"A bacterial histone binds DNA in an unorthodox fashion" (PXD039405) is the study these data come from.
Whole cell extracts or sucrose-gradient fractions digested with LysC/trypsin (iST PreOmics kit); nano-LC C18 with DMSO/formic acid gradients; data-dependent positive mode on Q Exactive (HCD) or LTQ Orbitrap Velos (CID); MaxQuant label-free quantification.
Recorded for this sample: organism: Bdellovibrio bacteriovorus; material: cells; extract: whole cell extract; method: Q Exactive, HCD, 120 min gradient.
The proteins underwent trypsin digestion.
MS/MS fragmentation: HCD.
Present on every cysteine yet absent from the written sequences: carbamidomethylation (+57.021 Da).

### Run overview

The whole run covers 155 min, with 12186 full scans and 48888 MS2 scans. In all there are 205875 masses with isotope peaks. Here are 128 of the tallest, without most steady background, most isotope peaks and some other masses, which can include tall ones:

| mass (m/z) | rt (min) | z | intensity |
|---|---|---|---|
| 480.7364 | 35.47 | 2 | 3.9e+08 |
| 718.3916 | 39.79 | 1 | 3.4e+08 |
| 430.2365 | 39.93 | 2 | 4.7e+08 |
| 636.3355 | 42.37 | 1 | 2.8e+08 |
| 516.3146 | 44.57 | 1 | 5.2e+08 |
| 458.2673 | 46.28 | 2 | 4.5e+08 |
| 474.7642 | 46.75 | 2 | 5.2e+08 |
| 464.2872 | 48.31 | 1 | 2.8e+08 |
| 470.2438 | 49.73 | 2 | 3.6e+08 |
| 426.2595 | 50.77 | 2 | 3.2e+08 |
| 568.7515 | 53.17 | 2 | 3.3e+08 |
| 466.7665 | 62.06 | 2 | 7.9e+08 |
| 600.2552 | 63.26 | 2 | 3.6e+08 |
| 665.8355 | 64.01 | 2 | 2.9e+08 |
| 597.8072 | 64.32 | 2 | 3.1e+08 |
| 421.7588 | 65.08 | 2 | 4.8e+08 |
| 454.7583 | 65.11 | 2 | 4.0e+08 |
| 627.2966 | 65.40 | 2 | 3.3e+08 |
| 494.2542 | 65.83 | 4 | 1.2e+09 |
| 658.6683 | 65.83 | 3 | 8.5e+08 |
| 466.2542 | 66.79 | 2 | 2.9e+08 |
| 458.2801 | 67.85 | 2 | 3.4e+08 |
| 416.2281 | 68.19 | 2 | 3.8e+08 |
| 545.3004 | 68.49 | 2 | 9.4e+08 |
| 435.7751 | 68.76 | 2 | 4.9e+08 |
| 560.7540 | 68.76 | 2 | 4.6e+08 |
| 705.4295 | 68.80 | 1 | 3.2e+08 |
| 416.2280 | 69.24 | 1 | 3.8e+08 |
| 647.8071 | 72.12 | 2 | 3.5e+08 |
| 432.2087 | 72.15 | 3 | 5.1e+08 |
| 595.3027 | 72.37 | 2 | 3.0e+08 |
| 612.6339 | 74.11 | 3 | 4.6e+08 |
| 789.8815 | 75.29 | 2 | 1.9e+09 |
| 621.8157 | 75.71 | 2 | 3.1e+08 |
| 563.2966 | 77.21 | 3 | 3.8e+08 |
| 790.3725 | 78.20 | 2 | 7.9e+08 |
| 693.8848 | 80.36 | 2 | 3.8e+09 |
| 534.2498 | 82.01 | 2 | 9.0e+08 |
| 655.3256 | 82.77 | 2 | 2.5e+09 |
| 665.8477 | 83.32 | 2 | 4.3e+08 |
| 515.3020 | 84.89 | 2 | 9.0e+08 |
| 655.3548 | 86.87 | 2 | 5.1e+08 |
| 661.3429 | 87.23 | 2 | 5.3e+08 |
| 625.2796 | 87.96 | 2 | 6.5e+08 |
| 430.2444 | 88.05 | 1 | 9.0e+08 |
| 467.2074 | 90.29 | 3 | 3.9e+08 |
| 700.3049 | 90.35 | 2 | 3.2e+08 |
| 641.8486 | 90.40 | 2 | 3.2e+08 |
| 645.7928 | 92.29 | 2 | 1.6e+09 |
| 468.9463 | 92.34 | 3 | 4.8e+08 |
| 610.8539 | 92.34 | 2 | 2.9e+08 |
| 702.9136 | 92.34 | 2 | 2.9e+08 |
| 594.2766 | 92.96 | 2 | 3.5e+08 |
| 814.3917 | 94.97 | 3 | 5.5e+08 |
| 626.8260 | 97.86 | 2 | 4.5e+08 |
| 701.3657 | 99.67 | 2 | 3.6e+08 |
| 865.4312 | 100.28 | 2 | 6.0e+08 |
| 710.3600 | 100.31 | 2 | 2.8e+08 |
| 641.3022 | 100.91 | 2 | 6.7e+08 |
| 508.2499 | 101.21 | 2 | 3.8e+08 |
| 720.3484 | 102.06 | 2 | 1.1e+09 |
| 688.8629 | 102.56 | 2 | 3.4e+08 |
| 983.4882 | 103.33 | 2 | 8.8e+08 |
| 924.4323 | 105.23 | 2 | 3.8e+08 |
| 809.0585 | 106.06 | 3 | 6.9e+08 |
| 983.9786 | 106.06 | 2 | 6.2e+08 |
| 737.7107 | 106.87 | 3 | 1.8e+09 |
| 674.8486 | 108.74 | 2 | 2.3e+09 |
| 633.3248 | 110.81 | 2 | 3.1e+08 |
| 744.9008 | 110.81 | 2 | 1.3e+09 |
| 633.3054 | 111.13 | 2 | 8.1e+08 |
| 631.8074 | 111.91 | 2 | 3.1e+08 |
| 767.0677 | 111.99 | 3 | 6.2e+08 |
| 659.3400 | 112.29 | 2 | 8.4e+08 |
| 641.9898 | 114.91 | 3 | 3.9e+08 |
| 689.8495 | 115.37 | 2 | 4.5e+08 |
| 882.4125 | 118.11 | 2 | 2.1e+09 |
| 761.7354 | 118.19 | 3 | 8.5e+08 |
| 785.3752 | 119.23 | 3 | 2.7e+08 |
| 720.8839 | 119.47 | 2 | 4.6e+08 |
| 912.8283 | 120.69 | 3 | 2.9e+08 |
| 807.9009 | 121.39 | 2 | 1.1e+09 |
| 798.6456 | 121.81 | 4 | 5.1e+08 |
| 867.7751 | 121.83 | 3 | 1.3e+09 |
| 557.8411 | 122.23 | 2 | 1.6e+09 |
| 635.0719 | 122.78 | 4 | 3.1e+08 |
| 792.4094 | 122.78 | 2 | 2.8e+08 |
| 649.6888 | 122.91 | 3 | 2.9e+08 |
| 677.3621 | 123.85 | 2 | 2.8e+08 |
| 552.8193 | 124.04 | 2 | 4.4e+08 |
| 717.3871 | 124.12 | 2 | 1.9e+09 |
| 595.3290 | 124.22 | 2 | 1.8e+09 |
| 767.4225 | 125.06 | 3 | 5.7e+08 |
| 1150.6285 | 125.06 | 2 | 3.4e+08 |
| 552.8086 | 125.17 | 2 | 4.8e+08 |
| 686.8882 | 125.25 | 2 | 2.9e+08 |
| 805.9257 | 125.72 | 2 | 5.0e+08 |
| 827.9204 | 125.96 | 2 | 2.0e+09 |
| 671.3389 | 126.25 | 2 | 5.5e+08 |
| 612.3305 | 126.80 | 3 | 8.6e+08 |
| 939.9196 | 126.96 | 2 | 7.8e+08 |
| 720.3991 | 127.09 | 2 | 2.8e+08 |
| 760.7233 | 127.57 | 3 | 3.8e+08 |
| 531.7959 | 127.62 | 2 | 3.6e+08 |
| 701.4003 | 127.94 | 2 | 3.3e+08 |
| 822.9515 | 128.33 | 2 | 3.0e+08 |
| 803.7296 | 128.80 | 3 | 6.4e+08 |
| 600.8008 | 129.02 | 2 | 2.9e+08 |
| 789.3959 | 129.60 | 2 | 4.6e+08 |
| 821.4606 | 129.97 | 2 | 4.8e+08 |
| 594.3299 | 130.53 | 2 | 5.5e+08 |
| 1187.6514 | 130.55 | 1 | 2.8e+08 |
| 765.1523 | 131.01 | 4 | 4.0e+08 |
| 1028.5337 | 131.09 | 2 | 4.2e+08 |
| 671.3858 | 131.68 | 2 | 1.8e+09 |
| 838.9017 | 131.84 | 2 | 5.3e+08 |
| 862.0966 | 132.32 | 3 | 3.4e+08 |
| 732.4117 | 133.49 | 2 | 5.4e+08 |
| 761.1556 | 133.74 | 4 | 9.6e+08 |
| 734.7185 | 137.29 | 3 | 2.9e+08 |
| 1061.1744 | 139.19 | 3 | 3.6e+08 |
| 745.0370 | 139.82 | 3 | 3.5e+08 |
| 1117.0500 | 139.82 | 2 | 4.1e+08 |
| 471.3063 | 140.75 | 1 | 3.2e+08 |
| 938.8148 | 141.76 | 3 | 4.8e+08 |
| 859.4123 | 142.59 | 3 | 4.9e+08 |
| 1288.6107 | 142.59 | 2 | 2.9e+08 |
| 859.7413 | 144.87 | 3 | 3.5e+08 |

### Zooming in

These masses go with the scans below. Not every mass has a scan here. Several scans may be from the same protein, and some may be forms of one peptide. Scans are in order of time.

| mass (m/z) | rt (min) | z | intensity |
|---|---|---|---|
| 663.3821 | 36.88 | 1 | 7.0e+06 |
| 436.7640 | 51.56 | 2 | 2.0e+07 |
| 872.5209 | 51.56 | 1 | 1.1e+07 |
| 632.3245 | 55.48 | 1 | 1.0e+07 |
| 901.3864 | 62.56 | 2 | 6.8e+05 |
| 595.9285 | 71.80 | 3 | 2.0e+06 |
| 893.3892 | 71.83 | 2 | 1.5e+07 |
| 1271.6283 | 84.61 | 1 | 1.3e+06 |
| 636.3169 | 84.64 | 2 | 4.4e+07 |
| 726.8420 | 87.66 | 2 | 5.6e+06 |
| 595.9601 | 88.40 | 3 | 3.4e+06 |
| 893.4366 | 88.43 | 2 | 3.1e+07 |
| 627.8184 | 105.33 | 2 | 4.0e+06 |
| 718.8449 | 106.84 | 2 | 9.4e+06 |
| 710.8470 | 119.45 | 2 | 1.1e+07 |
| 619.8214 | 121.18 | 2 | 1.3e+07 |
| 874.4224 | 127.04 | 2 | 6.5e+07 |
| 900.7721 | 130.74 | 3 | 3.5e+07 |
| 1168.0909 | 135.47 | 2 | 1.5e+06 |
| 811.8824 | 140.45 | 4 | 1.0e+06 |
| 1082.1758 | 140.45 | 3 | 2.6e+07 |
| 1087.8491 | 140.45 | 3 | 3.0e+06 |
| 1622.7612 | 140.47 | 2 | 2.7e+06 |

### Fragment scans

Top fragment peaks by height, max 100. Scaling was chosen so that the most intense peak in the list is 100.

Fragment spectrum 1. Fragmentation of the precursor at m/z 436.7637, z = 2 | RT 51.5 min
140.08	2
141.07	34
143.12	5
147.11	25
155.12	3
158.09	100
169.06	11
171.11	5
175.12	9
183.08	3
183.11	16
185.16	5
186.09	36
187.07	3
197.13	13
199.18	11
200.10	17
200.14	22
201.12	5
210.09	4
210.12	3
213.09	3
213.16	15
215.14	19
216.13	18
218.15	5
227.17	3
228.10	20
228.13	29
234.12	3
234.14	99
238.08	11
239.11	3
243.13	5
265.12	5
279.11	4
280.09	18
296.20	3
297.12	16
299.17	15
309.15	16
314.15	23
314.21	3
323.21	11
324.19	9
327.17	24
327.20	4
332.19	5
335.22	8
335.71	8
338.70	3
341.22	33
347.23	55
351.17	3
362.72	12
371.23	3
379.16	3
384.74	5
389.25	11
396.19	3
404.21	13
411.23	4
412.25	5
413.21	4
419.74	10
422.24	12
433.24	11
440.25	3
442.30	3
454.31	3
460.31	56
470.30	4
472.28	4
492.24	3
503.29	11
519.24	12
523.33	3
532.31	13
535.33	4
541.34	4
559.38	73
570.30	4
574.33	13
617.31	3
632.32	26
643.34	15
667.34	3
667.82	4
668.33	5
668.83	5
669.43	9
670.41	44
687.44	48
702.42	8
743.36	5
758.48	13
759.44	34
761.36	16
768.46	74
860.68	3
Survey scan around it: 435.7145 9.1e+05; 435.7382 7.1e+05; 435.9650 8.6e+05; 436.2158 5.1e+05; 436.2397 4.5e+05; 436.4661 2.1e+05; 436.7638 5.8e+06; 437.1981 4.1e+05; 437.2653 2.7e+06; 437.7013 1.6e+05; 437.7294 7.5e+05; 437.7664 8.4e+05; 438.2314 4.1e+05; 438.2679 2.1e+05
Best candidate: NAQVLISK
Assignment confidence: 99%
Close rivals: n/a
Matched peaks:
  158.09 a2
  234.14 y2
  559.38 y5
  460.31 y4
  347.23 y3
  687.44 y6
  670.41 y6-NH3
  186.09 b2
  341.22 int QVL
  228.13 int QV
  147.11 y1
  314.15 b3
  200.14 int QV-CO
  216.13 y2-H2O
  200.10 int AQ
  183.11 int IS-H2O
  297.12 b3-NH3
  213.16 int VL
  299.17 int AQV
  758.48 y7
  169.06 b2-NH3
  199.18 int LI-CO
  669.43 y6-H2O
  335.22 y6-H2O²⁺
  335.71 y6-NH3²⁺
  412.25 int AQVL
  185.16 int VL-CO
  201.12 int IS
  413.21 b4
  227.17 int LI
  314.21 int LIS
  396.19 b4-NH3
  296.20 int LIS-H2O
  442.30 y4-H2O
  371.23 y7-NH3²⁺

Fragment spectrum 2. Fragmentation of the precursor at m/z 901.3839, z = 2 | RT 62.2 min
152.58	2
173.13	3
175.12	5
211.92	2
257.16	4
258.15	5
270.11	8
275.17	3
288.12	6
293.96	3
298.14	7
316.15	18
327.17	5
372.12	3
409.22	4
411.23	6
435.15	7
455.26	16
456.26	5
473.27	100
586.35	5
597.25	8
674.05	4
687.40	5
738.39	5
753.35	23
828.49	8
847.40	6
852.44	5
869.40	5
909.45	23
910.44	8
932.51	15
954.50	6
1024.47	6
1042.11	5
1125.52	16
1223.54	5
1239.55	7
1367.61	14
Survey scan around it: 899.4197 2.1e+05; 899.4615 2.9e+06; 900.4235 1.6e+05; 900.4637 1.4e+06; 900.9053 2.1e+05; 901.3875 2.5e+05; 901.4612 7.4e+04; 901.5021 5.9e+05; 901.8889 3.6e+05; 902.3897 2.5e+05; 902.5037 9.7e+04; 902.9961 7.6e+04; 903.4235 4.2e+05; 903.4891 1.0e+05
Best candidate: DTAM[Oxidation]QNTDGVTNEAYR
Assignment confidence: 99%
Close rivals: n/a
Matched peaks:
  753.35 y6
  909.45 y8
  1125.52 y10
  1367.61 y12
  270.11 b3-H2O
  435.15 b4
  1239.55 y11
  1024.47 y9
  288.12 b3
  258.15 int GVT
  852.44 y7
  175.12 y1
  409.22 y3

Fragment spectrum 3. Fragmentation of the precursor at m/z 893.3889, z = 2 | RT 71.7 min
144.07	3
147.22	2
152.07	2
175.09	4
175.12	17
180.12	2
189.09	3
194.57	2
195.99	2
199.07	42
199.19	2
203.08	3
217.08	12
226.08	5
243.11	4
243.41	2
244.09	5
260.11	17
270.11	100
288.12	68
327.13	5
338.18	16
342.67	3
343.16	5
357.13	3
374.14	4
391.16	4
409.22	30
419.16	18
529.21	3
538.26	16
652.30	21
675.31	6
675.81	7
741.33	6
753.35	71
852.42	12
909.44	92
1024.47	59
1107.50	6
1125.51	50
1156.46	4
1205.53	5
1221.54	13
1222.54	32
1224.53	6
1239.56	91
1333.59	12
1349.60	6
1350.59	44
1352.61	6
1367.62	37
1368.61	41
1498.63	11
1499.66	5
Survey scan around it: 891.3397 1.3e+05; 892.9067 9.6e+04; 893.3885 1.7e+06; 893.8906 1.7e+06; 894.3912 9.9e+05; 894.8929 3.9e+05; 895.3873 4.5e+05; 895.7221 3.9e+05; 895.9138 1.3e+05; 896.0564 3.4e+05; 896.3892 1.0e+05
Against scan 2, the neutral mass is about 15.99 Da lighter. The peaks in common include scan 2's y1, y3, y6, y8, y9, y10, y11 and y12. Shifted by that mass: scan 2's b4 to 419.16.
Best candidate: DTAMQNTDGVTNEAYR
Assignment confidence: 99%
Close rivals: n/a
Matched peaks:
  270.11 b3-H2O
  909.44 y8
  1239.56 y11
  753.35 y6
  288.12 b3
  1024.47 y9
  1125.51 y10
  1350.59 y12-NH3
  199.07 b2-H2O
  1368.61 y12 iso1
  1367.62 y12
  1222.54 y11-NH3
  409.22 y3
  652.30 y5
  419.16 b4
  175.12 y1
  260.11 int MQ
  538.26 y4
  338.18 y2
  1221.54 y11-H2O
  852.42 y7
  217.08 b2
  675.81 y12-H2O²⁺ iso1
  675.31 y12-H2O²⁺
  1349.60 y12-H2O
  1107.50 y10-H2O
  244.09 int NE
  226.08 int NE-H2O
  175.09 int AM-CO
  243.11 int QN
  391.16 a4
  203.08 int AM
  189.09 a2

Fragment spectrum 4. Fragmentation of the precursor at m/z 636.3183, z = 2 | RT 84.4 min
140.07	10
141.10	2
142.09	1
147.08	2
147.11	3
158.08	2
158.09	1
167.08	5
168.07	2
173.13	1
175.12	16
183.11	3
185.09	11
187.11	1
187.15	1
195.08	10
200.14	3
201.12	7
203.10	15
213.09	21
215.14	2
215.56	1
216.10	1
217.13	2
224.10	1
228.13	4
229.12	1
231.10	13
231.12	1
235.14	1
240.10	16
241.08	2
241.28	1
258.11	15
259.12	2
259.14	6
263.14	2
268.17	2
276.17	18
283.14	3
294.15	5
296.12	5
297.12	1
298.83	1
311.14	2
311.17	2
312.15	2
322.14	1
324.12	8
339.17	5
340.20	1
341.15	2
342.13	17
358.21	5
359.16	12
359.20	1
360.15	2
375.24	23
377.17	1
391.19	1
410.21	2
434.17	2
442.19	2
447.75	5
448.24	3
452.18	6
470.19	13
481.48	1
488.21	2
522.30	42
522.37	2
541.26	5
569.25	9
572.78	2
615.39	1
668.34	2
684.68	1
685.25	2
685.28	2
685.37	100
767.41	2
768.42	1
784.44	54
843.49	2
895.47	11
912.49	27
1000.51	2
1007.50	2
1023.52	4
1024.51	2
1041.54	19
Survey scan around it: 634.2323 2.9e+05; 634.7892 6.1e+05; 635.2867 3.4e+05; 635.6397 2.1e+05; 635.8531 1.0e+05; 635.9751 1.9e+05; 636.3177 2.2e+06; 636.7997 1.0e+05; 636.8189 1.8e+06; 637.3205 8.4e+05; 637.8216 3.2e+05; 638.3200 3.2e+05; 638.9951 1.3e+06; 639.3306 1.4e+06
Best candidate: ETEQVYFVTR
Assignment confidence: 99%
Close rivals: n/a
Matched peaks:
  685.37 y5
  784.44 y6
  522.30 y4
  912.49 y7
  375.24 y3
  213.09 b2-H2O
  1041.54 y8
  276.17 y2
  342.13 b3-H2O
  240.10 int EQ-H2O
  175.12 y1
  258.11 int EQ
  203.10 a2
  231.10 b2
  470.19 b4-H2O
  359.16 int TEQ
  895.47 y7-NH3
  569.25 b5-H2O
  201.12 int VT
  259.14 y2-NH3
  447.75 y7-H2O²⁺
  358.21 y3-NH3
  228.13 int QV
  1023.52 y8-H2O
  183.11 int VT-H2O
  200.14 int QV-CO
  283.14 int YF-CO
  311.14 int YF
  1024.51 y8-NH3
  668.34 y5-NH3
  410.21 int VYF
  767.41 y6-NH3
  341.15 int TEQ-H2O
  263.14 int VY
  173.13 int VT-CO
  235.14 int VY-CO
  391.19 int QVY
  158.09 y1-NH3

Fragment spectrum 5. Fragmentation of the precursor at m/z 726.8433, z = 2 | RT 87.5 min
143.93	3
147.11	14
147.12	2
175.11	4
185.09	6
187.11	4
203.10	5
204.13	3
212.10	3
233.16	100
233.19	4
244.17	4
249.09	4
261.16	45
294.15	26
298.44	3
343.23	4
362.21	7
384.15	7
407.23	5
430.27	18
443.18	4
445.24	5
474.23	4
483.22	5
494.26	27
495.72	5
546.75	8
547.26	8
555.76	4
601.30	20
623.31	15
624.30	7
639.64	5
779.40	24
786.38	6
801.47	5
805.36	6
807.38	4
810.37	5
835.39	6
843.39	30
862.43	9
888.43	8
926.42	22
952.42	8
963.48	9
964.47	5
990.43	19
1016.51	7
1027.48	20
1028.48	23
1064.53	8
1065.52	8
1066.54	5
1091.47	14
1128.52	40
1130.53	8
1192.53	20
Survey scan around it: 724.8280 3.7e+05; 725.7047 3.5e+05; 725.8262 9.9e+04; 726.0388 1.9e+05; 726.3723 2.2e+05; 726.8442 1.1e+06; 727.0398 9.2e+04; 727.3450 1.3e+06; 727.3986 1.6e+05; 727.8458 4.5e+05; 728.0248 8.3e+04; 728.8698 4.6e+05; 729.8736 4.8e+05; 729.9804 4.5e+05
Best candidate: FLTTM[Oxidation]GYESLM[Oxidation]K
Assignment confidence: 99%
Close rivals: n/a
Matched peaks:
  233.16 a2
  261.16 b2
  1128.52 y10-CH4SO
  843.39 y7
  494.26 y4
  294.15 y2
  779.40 y7-CH4SO
  1028.48 y9-CH4SO iso1
  926.42 y8-CH4SO
  1192.53 y10
  1027.48 y9-CH4SO
  990.43 y8
  430.27 y4-CH4SO
  623.31 y5
  147.11 y1
  1091.47 y9
  362.21 b3
  786.38 y6
  185.09 int TT-H2O
  407.23 y3
  445.24 b4-H2O
  203.10 int TT
  495.72 y8²⁺
  175.11 int TT-CO
  343.23 y3-CH4SO
  249.09 int TM[Oxidation]

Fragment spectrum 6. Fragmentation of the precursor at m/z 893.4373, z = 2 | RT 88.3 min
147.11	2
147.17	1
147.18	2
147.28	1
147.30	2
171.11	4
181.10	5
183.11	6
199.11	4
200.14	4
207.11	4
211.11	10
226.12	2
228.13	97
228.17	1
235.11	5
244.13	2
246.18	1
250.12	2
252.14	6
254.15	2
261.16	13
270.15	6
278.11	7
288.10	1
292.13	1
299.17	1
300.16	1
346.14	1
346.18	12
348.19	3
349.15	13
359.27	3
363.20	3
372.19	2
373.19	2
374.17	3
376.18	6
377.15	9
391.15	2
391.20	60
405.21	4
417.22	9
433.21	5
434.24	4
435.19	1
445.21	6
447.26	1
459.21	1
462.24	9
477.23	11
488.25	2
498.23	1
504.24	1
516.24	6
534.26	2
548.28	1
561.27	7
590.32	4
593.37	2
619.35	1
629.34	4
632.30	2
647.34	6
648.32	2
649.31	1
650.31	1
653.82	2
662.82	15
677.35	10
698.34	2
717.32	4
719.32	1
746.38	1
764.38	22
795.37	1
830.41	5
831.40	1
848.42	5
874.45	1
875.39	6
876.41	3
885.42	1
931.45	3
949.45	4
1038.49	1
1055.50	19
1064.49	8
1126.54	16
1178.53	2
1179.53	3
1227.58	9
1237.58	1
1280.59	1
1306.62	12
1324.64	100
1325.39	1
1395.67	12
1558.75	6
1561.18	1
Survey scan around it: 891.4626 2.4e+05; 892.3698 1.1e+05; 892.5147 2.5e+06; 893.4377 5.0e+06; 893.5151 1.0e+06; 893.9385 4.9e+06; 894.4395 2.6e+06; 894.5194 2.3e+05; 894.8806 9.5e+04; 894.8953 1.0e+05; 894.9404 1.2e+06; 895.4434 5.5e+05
Best candidate: LNYAPTAYQSSLTDNK
Assignment confidence: 99%
Close rivals: n/a
Matched peaks:
  1324.64 y12
  228.13 b2
  391.20 b3
  764.38 y7
  1055.50 y9
  1126.54 y10
  662.82 y12²⁺
  261.16 y2
  349.15 int NYA
  1395.67 y13
  1306.62 y12-H2O
  477.23 y4
  677.35 y6
  211.11 b2-NH3
  462.24 b4
  1227.58 y11
  561.27 int PTAYQ
  278.11 int NY
  252.14 int APT-H2O
  270.15 int APT
  376.18 y3
  1558.75 y14
  445.21 b4-NH3
  433.21 int YAPT
  235.11 int YA
  181.10 int PT-H2O
  200.14 a2
  199.11 int PT
  590.32 y5
  171.11 int PT-CO
  434.24 a4
  207.11 int YA-CO
  363.20 a3
  1179.53 b11-NH3
  876.41 b8-H2O
  374.17 b3-NH3
  373.19 b3-H2O
  147.11 y1
  653.82 y12-H2O²⁺
  250.12 int NY-CO
  244.13 y2-NH3
  698.34 y13²⁺
  292.13 int YQ
  459.21 y4-H2O

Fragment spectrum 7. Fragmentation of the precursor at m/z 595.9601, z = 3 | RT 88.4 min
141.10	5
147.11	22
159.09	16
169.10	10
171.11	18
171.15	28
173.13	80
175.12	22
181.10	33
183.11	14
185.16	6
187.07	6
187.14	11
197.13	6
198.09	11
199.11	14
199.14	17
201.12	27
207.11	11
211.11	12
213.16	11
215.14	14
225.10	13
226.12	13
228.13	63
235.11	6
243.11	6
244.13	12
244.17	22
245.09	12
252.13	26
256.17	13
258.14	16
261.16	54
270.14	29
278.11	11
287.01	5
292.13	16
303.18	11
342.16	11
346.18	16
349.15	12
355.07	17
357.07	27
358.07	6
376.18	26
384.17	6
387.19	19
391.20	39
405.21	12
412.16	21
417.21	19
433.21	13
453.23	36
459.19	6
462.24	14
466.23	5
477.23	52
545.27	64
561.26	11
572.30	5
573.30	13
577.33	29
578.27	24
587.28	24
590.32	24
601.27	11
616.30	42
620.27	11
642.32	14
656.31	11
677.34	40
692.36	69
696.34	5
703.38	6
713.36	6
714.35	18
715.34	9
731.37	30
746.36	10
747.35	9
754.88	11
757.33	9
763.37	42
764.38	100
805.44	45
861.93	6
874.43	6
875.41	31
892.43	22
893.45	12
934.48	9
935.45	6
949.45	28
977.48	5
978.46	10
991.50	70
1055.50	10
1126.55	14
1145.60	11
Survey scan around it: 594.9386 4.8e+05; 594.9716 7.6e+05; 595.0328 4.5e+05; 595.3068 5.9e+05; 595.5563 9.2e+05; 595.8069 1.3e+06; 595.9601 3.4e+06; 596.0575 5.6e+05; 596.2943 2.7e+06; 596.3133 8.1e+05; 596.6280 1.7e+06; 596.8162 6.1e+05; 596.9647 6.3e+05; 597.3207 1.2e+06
The same neutral mass as scan 6, in a different charge state and at about the same time. Shared peaks include scan 6's y2, y3, y4, y5, y6, y7, y9 and y10.
Best candidate: LNYAPTAYQSSLTDNK
Assignment confidence: 99%
Close rivals: n/a
Matched peaks:
  764.38 y7
  228.13 b2
  261.16 y2
  477.23 y4
  677.34 y6
  391.20 b3
  875.41 y8-NH3
  731.37 b7
  270.14 int APT
  252.13 int APT-H2O
  376.18 y3
  590.32 y5
  147.11 y1
  714.35 b7-NH3
  462.24 b4
  642.32 b6-H2O
  1126.55 y10
  433.21 int YAPT
  244.13 y2-NH3
  211.11 b2-NH3
  349.15 int NYA
  561.26 int PTAYQ
  746.36 y7-H2O
  1055.50 y9
  747.35 y7-NH3
  874.43 y8-H2O
  703.38 a7
  713.36 b7-H2O
  572.30 y5-H2O
Looks chimeric with: QNWFAPTGDR/2 at m/z 596.28, with y1 175.12, b2 243.11, y5 545.27, y6 616.30, y7 763.37, y8 949.45

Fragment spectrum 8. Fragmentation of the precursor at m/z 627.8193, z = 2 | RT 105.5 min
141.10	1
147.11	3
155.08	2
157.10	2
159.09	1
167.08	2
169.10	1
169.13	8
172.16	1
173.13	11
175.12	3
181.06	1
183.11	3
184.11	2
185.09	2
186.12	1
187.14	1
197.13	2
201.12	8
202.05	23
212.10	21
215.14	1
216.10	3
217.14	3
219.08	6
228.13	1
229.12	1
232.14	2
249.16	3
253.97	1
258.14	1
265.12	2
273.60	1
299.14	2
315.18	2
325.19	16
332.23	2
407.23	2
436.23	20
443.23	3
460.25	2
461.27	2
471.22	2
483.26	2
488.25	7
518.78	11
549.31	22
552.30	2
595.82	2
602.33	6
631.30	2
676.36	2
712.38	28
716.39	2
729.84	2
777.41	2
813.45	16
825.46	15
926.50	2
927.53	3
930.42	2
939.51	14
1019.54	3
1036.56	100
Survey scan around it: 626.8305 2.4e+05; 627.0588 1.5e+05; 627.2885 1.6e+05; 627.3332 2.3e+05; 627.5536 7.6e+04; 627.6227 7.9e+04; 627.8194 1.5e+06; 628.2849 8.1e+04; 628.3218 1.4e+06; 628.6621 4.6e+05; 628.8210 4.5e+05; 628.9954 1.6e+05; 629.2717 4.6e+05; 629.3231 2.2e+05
Best candidate: AM[Oxidation]PNLYIGFGR
Assignment confidence: 99%
Close rivals: n/a
Matched peaks:
  1036.56 y9
  712.38 y6
  549.31 y5
  212.10 int PN
  436.23 y4
  325.19 int PNL
  825.46 y7
  939.51 y8
  518.78 y9²⁺
  488.25 int PNLY
  219.08 b2
  175.12 y1
  232.14 y2
  155.08 b2-CH4SO
  184.11 int PN-CO
  595.82 precursor-CH4SO²⁺
  228.13 int NL

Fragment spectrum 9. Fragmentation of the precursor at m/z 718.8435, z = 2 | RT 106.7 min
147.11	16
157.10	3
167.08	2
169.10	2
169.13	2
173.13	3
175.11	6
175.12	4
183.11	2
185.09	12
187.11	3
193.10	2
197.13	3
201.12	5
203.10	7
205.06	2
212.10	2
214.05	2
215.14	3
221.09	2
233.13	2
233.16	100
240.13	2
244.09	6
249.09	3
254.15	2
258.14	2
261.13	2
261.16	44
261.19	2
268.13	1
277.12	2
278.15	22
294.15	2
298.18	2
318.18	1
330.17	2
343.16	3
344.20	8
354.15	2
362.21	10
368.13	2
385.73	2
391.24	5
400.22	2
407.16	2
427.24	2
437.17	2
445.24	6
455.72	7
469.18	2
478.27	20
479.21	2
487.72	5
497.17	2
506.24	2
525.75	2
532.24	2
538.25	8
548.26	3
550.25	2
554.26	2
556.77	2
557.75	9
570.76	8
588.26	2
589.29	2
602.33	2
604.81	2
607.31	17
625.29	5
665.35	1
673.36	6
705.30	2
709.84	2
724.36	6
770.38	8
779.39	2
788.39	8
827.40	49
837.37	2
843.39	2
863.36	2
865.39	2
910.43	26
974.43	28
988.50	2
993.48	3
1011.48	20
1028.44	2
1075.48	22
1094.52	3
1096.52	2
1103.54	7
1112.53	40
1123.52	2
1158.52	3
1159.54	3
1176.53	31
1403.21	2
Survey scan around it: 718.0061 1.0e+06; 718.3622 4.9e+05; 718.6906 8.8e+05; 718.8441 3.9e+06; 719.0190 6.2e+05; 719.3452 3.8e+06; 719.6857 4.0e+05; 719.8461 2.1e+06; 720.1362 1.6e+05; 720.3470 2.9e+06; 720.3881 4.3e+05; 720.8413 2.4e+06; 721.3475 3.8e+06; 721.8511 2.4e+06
Against scan 5, the neutral mass is about 16.00 Da lighter. Shared peaks include scan 5's b2, b3 and y1. Moved by the same mass: scan 5's y2 to 278.15, y3 to 391.24, y4 to 478.27, y5 to 607.31, y6 to 770.38.
Best candidate: FLTTM[Oxidation]GYESLMK
Assignment confidence: 99%
Close rivals: n/a
Matched peaks:
  233.16 a2
  827.40 y7
  261.16 b2
  1112.53 y10-CH4SO
  1176.53 y10
  974.43 y8
  910.43 y8-CH4SO
  1075.48 y9
  278.15 y2
  1011.48 y9-CH4SO
  478.27 y4
  607.31 y5
  147.11 y1
  185.09 int TT-H2O
  362.21 b3
  770.38 y6
  538.25 y9²⁺
  344.20 b3-H2O
  455.72 y8-CH4SO²⁺
  203.10 int TT
  445.24 b4-H2O
  175.11 int TT-CO
  201.12 int SL
  391.24 y3
  487.72 y8²⁺
  215.14 int LT
  249.09 int TM[Oxidation]
  1159.54 b10
  197.13 int LT-H2O
  173.13 int SL-CO
  1158.52 y10-H2O
  1028.44 b9-H2O
  261.13 y2-NH3
  437.17 int GYES
  183.11 int SL-H2O
  479.21 y8-NH3²⁺
  469.18 int TM[Oxidation]GY
  221.09 int GY
  368.13 int M[Oxidation]GY
  497.17 int M[Oxidation]GYE
  407.16 int TTM[Oxidation]G
  193.10 int GY-CO
  205.06 int M[Oxidation]G
  589.29 y5-H2O
  709.84 precursor-H2O²⁺
  330.17 int ESL

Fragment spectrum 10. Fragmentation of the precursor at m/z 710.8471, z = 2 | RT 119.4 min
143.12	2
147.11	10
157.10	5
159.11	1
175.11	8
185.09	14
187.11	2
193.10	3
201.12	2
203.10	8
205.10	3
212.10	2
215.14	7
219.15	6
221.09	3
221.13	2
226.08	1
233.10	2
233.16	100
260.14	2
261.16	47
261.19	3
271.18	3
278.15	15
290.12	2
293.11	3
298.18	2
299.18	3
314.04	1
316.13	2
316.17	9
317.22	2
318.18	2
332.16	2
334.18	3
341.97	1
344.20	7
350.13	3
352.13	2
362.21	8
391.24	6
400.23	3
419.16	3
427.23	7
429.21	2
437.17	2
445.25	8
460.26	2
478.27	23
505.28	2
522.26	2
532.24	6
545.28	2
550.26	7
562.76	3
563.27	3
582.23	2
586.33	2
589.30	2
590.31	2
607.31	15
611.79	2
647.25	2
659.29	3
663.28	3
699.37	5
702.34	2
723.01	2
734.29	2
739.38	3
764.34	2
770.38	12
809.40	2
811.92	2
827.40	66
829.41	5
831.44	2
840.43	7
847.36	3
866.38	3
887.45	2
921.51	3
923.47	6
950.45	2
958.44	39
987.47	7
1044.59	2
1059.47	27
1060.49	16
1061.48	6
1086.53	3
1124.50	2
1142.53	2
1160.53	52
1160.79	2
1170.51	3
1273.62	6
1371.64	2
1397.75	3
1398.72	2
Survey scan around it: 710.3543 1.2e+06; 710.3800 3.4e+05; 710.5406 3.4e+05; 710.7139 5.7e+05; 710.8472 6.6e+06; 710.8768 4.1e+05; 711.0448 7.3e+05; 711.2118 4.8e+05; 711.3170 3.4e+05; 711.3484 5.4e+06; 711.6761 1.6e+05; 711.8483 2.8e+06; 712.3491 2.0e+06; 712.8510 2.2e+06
Relative to scan 9, the neutral mass is about 15.99 Da lighter. The peaks in common include that scan's b3, y1, y2, y3, y4, y5, y6 and y7. Moved by the same mass: scan 9's y8 to 958.44, y10 to 1160.53.
Best candidate: FLTTMGYESLMK
Assignment confidence: 99%
Close rivals: n/a
Matched peaks:
  233.16 a2
  827.40 y7
  1160.53 y10
  261.16 b2
  958.44 y8
  478.27 y4
  278.15 y2
  607.31 y5
  185.09 int TT-H2O
  770.38 y6
  147.11 y1
  203.10 int TT
  362.21 b3
  175.11 int TT-CO
  445.25 b4-H2O
  215.14 int LT
  344.20 b3-H2O
  391.24 y3
  1273.62 y11
  205.10 int TM-CO
  350.13 int GYE
  221.09 int GY
  293.11 int YE
  193.10 int GY-CO
  352.13 int MGY
  233.10 int TM
  201.12 int SL
  589.30 y5-H2O
  1142.53 y10-H2O
  460.26 y4-H2O
  290.12 int TMG
  260.14 y2-H2O

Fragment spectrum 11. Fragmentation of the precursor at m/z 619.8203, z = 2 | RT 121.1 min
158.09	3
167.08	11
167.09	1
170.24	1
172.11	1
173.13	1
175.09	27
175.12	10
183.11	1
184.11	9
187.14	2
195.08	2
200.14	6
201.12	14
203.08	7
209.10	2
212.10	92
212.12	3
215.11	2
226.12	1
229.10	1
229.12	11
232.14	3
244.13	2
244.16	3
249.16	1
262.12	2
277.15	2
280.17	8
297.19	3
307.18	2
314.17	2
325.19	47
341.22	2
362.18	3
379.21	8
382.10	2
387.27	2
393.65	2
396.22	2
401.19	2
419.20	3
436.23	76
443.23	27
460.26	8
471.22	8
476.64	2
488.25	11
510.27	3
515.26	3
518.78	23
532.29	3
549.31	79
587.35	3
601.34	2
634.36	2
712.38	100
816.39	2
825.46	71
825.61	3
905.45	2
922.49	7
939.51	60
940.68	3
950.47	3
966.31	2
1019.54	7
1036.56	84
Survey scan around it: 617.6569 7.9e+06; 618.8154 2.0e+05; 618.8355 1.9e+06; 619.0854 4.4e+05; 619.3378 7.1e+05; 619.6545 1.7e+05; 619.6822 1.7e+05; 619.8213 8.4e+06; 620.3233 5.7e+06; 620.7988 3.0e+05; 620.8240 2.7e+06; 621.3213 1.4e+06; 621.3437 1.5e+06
Against scan 8, this peptide measures about 16.00 Da lighter. Recurring here: scan 8's y2, y4, y5, y6, y7, y8, y9 and y9²⁺. Moved by the same mass: that scan's b2 to 203.08.
Best candidate: AMPNLYIGFGR
Assignment confidence: 99%
Close rivals: n/a
Matched peaks:
  712.38 y6
  212.10 int PN
  1036.56 y9
  549.31 y5
  436.23 y4
  825.46 y7
  939.51 y8
  325.19 int PNL
  175.09 a2
  518.78 y9²⁺
  488.25 int PNLY
  175.12 y1
  184.11 int PN-CO
  379.21 y3
  203.08 b2
  922.49 y8-NH3
  1019.54 y9-NH3
  419.20 y4-NH3
  510.27 y9-NH3²⁺
  232.14 y2
  362.18 y3-NH3
  158.09 y1-NH3
  532.29 y5-NH3
  277.15 int LY
  601.34 int PNLYI
  215.11 y2-NH3
  262.12 int GFG
  229.10 int MP
  249.16 int LY-CO

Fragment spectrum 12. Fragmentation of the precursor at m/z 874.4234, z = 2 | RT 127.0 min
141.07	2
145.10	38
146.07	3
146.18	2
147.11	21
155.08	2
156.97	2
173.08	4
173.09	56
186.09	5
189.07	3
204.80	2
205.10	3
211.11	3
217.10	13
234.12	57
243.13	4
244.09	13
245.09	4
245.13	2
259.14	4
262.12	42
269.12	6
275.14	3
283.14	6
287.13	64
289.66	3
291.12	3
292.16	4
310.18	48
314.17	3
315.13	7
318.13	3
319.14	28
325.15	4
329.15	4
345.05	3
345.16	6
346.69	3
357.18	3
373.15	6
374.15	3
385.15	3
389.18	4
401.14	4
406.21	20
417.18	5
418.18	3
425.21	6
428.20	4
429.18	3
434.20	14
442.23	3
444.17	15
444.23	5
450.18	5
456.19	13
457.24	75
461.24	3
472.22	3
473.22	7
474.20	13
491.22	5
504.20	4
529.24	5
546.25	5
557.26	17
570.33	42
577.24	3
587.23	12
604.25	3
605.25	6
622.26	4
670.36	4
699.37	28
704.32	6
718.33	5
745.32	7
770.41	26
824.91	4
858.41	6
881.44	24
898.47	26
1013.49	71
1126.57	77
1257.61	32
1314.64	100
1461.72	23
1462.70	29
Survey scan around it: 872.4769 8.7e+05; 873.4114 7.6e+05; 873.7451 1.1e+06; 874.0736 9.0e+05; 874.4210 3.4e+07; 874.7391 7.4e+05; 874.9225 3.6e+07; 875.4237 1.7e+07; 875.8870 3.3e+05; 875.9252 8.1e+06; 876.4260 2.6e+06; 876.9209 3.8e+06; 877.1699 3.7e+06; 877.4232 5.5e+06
Best candidate: TANFGMLDQAEIFYK
Assignment confidence: 99%
Close rivals: n/a
Matched peaks:
  1314.64 y11
  1126.57 y9
  457.24 y3
  1013.49 y8
  287.13 b3
  234.12 int NF-CO
  173.09 b2
  310.18 y2
  262.12 int NF
  570.33 y4
  145.10 a2
  1257.61 y10
  319.14 int NFG
  699.37 y5
  898.47 y7
  770.41 y6
  881.44 y7-NH3
  1461.72 y12
  147.11 y1
  406.21 a4
  444.17 int DQAE
  434.20 b4
  244.09 int DQ
  474.20 b5-NH3
  315.13 int DQA
  473.22 b5-H2O
  269.12 b3-H2O
  450.18 int NFGM
  718.33 b7-NH3
  491.22 b5
  417.18 b4-NH3
  186.09 int AN
  292.16 y2-H2O
  329.15 int QAE
  622.26 b6
  259.14 a3
  243.13 int EI
  357.18 int LDQ
  604.25 b6-H2O
  461.24 int AEIF
  442.23 int QAEI
  314.17 int AEI
  205.10 int FG
  189.07 int GM
  155.08 b2-H2O
  245.13 int ML

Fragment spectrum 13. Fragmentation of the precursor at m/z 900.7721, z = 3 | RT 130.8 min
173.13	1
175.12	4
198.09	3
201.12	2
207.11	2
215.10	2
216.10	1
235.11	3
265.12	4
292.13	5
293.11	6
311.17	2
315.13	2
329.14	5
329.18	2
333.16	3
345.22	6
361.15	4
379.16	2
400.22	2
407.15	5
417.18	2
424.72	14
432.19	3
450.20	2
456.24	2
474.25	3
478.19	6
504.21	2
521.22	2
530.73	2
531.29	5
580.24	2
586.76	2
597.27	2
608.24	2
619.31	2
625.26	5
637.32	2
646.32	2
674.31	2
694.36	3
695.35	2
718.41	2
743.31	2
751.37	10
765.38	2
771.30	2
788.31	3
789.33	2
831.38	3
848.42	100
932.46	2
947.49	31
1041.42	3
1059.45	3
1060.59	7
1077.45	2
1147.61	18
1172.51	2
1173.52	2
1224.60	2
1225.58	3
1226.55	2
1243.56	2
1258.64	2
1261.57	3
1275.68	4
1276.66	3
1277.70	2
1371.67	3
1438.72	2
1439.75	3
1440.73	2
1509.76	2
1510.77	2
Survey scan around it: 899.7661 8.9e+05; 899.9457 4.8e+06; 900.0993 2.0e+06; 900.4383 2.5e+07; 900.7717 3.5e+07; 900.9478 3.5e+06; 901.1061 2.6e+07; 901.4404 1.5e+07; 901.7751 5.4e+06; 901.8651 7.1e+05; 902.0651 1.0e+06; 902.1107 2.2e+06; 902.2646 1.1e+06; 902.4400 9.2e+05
Best candidate: YENAFYSTTIAYQSIVPGYGEGLR at M+1
Assignment confidence: 99%
Close rivals: n/a
Matched peaks:
  848.42 y8
  947.49 y9
  1147.61 y11
  424.72 y8²⁺
  751.37 y7
  345.22 y3
  478.19 b4
  293.11 b2
  292.13 int YQ
  625.26 b5
  407.15 b3
  531.29 y5
  265.12 a2
  1275.68 y12
  175.12 y1
  198.09 int QS-H2O
  333.16 int NAF
  474.25 y9²⁺
  1059.45 b9-H2O
  1261.57 b11
  235.11 int AY
  597.27 a5
  1510.77 y14 iso1
  450.20 a4
  1438.72 y13
  207.11 int AY-CO
  1509.76 y14
  379.16 a3
  504.21 int PGYGE
  771.30 b6-NH3
  201.12 int SI
  608.24 b5-NH3
  311.17 int QSI-H2O
  315.13 int ENA
  1173.52 b10-NH3
  1258.64 y12-NH3
  1077.45 b9
  1172.51 b10-H2O
  1243.56 b11-H2O
  329.18 int QSI
  173.13 int SI-CO
  216.10 int QS

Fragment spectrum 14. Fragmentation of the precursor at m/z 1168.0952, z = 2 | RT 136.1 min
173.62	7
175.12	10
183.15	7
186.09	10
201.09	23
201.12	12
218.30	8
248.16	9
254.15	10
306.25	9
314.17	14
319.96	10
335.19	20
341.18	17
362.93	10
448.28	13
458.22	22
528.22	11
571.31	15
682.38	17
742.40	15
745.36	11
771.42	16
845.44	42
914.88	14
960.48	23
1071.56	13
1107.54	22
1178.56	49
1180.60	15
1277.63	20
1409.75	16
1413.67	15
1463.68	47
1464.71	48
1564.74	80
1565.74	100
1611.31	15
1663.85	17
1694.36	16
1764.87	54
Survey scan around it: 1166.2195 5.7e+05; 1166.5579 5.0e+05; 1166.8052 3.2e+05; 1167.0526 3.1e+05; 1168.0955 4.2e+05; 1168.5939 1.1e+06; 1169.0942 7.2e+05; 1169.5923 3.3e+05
Best candidate: AEISGLTVTGEVAFDYSFLSTK
Assignment confidence: 90%
Close rivals: n/a
Matched peaks:
  1565.74 y14 iso1
  1564.74 y14
  1764.87 y16
  1178.56 y10
  1463.68 y13
  845.44 y7
  960.48 y8
  201.09 b2
  1107.54 y9
  458.22 b5
  1277.63 y11
  335.19 y3
  682.38 y6
  1663.85 y15
  771.42 b8
  571.31 b6
  314.17 b3
  448.28 y4
  201.12 int IS
  248.16 y2

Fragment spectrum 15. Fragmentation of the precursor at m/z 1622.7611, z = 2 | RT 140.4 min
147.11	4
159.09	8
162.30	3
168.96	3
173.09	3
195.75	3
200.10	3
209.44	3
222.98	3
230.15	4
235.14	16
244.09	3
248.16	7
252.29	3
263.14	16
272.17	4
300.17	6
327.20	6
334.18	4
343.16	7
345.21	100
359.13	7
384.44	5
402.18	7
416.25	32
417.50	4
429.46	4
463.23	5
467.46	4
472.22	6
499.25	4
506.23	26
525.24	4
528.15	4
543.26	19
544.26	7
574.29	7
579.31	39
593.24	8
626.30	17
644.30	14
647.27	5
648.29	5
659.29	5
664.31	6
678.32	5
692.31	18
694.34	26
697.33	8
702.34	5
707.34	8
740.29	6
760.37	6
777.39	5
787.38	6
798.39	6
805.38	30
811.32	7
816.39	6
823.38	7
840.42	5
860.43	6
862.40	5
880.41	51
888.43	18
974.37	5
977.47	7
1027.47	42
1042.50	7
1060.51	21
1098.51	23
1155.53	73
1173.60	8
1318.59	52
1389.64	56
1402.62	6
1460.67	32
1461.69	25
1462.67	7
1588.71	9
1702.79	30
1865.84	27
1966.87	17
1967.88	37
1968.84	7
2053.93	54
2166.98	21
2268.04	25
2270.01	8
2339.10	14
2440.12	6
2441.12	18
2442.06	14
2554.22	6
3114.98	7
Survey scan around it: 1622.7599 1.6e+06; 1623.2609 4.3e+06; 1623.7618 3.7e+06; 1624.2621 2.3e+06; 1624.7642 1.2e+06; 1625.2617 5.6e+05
Best candidate: YVAGDWLTATLSTYNQAAYGAFGEDYAPTK
Assignment confidence: 99%
Close rivals: n/a
Matched peaks:
  345.21 y3
  1155.53 y11
  1389.64 y13
  2053.93 y19
  1318.59 y12
  880.41 y8
  1027.47 y9
  579.31 y5
  1967.88 y18 iso1
  1460.67 y14
  416.25 y4
  805.38 b7
  1702.79 y16
  1865.84 y17
  506.23 b5
  694.34 y6
  2268.04 y21
  1098.51 y10
  2166.98 y20
  1060.51 b10-H2O
  692.31 b6
  888.43 b8-H2O
  1966.87 y18
  263.14 b2
  235.14 a2
  2339.10 y22
  1588.71 y15
  159.09 imm W
  1173.60 b11-H2O
  823.38 y7
  359.13 int GDW
  248.16 y2
  977.47 b9
  343.16 int VAGD
  787.38 b7-H2O
  664.31 a6
  327.20 y3-H2O
  472.22 int GDWL
  2440.12 y23
  300.17 int WL
  862.40 y8-H2O
  230.15 y2-H2O
  147.11 y1
  272.17 int WL-CO
  334.18 b3
  200.10 int QA

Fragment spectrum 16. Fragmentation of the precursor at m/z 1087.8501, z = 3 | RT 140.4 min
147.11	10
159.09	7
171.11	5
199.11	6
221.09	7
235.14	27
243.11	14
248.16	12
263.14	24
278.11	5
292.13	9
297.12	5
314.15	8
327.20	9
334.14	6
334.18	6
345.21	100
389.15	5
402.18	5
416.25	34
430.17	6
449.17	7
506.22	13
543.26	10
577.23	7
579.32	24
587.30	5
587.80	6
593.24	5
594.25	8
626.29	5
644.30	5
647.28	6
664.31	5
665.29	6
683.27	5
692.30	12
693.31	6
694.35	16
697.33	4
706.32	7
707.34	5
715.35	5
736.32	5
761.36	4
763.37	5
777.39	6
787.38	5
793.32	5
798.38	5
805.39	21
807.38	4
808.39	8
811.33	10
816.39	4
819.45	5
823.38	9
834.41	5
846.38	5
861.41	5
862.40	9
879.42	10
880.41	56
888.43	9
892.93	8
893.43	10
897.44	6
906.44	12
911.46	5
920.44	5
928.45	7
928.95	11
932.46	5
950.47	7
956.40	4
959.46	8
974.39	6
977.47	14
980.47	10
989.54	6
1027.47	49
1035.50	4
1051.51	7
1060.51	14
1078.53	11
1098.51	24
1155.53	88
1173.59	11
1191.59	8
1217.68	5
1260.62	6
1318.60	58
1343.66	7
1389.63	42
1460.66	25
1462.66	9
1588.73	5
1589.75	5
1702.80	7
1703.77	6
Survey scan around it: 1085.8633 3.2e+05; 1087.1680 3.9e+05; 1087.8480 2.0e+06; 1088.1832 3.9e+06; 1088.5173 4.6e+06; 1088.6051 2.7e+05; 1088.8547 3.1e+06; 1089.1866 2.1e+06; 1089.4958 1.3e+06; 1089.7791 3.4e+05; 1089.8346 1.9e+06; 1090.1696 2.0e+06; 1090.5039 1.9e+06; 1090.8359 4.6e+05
Best candidate: YVAGDWLTATLSTYNQAAYGAFGEDYSPTK at M+1
Assignment confidence: 90%
Close rivals: n/a
Matched peaks:
  345.21 y3
  235.14 a2
  263.14 b2
  805.39 b7
  1060.51 b10-H2O
  977.47 b9
  506.22 b5
  248.16 y2
  906.44 b8
  692.30 b6
  1173.59 b11-H2O
  1078.53 b10
  147.11 y1
  327.20 y3-H2O
  292.13 int AYG
  888.43 b8-H2O
  314.15 int NQA
  959.46 b9-H2O
  449.17 int FGED
  159.09 imm W
  777.39 a7
  334.18 b3
  1260.62 b12-H2O
  693.31 y6-NH3
  430.17 int AGDW
  334.14 int FGE
  664.31 a6
  787.38 b7-H2O

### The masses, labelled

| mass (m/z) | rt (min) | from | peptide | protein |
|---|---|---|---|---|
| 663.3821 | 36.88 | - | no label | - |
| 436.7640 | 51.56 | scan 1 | NAQVLISK | Porin (Q6MQN6) |
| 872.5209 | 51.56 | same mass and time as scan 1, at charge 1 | NAQVLISK | Porin (Q6MQN6) |
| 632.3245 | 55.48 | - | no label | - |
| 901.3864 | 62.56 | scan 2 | DTAM[Oxidation]QNTDGVTNEAYR | Porin (Q6MQN6) |
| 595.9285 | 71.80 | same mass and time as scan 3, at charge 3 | DTAMQNTDGVTNEAYR | Porin (Q6MQN6) |
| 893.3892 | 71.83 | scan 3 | DTAMQNTDGVTNEAYR | Porin (Q6MQN6) |
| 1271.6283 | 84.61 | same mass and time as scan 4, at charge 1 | ETEQVYFVTR | Porin (Q6MQN6) |
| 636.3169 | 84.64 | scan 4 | ETEQVYFVTR | Porin (Q6MQN6) |
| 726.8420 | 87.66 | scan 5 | FLTTM[Oxidation]GYESLM[Oxidation]K | Porin (Q6MQN6) |
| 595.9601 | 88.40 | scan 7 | LNYAPTAYQSSLTDNK | Porin (Q6MQN6) |
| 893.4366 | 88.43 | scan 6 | LNYAPTAYQSSLTDNK | Porin (Q6MQN6) |
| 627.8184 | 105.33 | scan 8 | AM[Oxidation]PNLYIGFGR | Porin (Q6MQN6) |
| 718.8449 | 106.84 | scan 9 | FLTTM[Oxidation]GYESLMK | Porin (Q6MQN6) |
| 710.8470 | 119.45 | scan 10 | FLTTMGYESLMK | Porin (Q6MQN6) |
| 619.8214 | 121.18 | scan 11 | AMPNLYIGFGR | Porin (Q6MQN6) |
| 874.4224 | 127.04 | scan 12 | TANFGMLDQAEIFYK | Porin (Q6MQN6) |
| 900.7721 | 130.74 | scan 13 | YENAFYSTTIAYQSIVPGYGEGLR at M+1 | Porin (Q6MQN6) |
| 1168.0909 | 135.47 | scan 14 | AEISGLTVTGEVAFDYSFLSTK | Porin (Q6MQN6) |
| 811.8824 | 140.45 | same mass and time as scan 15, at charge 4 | YVAGDWLTATLSTYNQAAYGAFGEDYAPTK | Porin (Q6MQN6) |
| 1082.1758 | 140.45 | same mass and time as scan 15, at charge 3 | YVAGDWLTATLSTYNQAAYGAFGEDYAPTK | Porin (Q6MQN6) |
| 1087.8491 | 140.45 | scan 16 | YVAGDWLTATLSTYNQAAYGAFGEDYSPTK at M+1 | a variant or close relative of Porin (Q6MQN6) |
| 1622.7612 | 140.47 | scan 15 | YVAGDWLTATLSTYNQAAYGAFGEDYAPTK | Porin (Q6MQN6) |

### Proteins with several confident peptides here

- Scans 1, 2, 3, 4, 5, 6, 7, 8, 9, 10, 11, 12, 13, 14, 15 and 16: 11 peptides of Porin (Bd0425, Q6MQN6) or of its close relatives.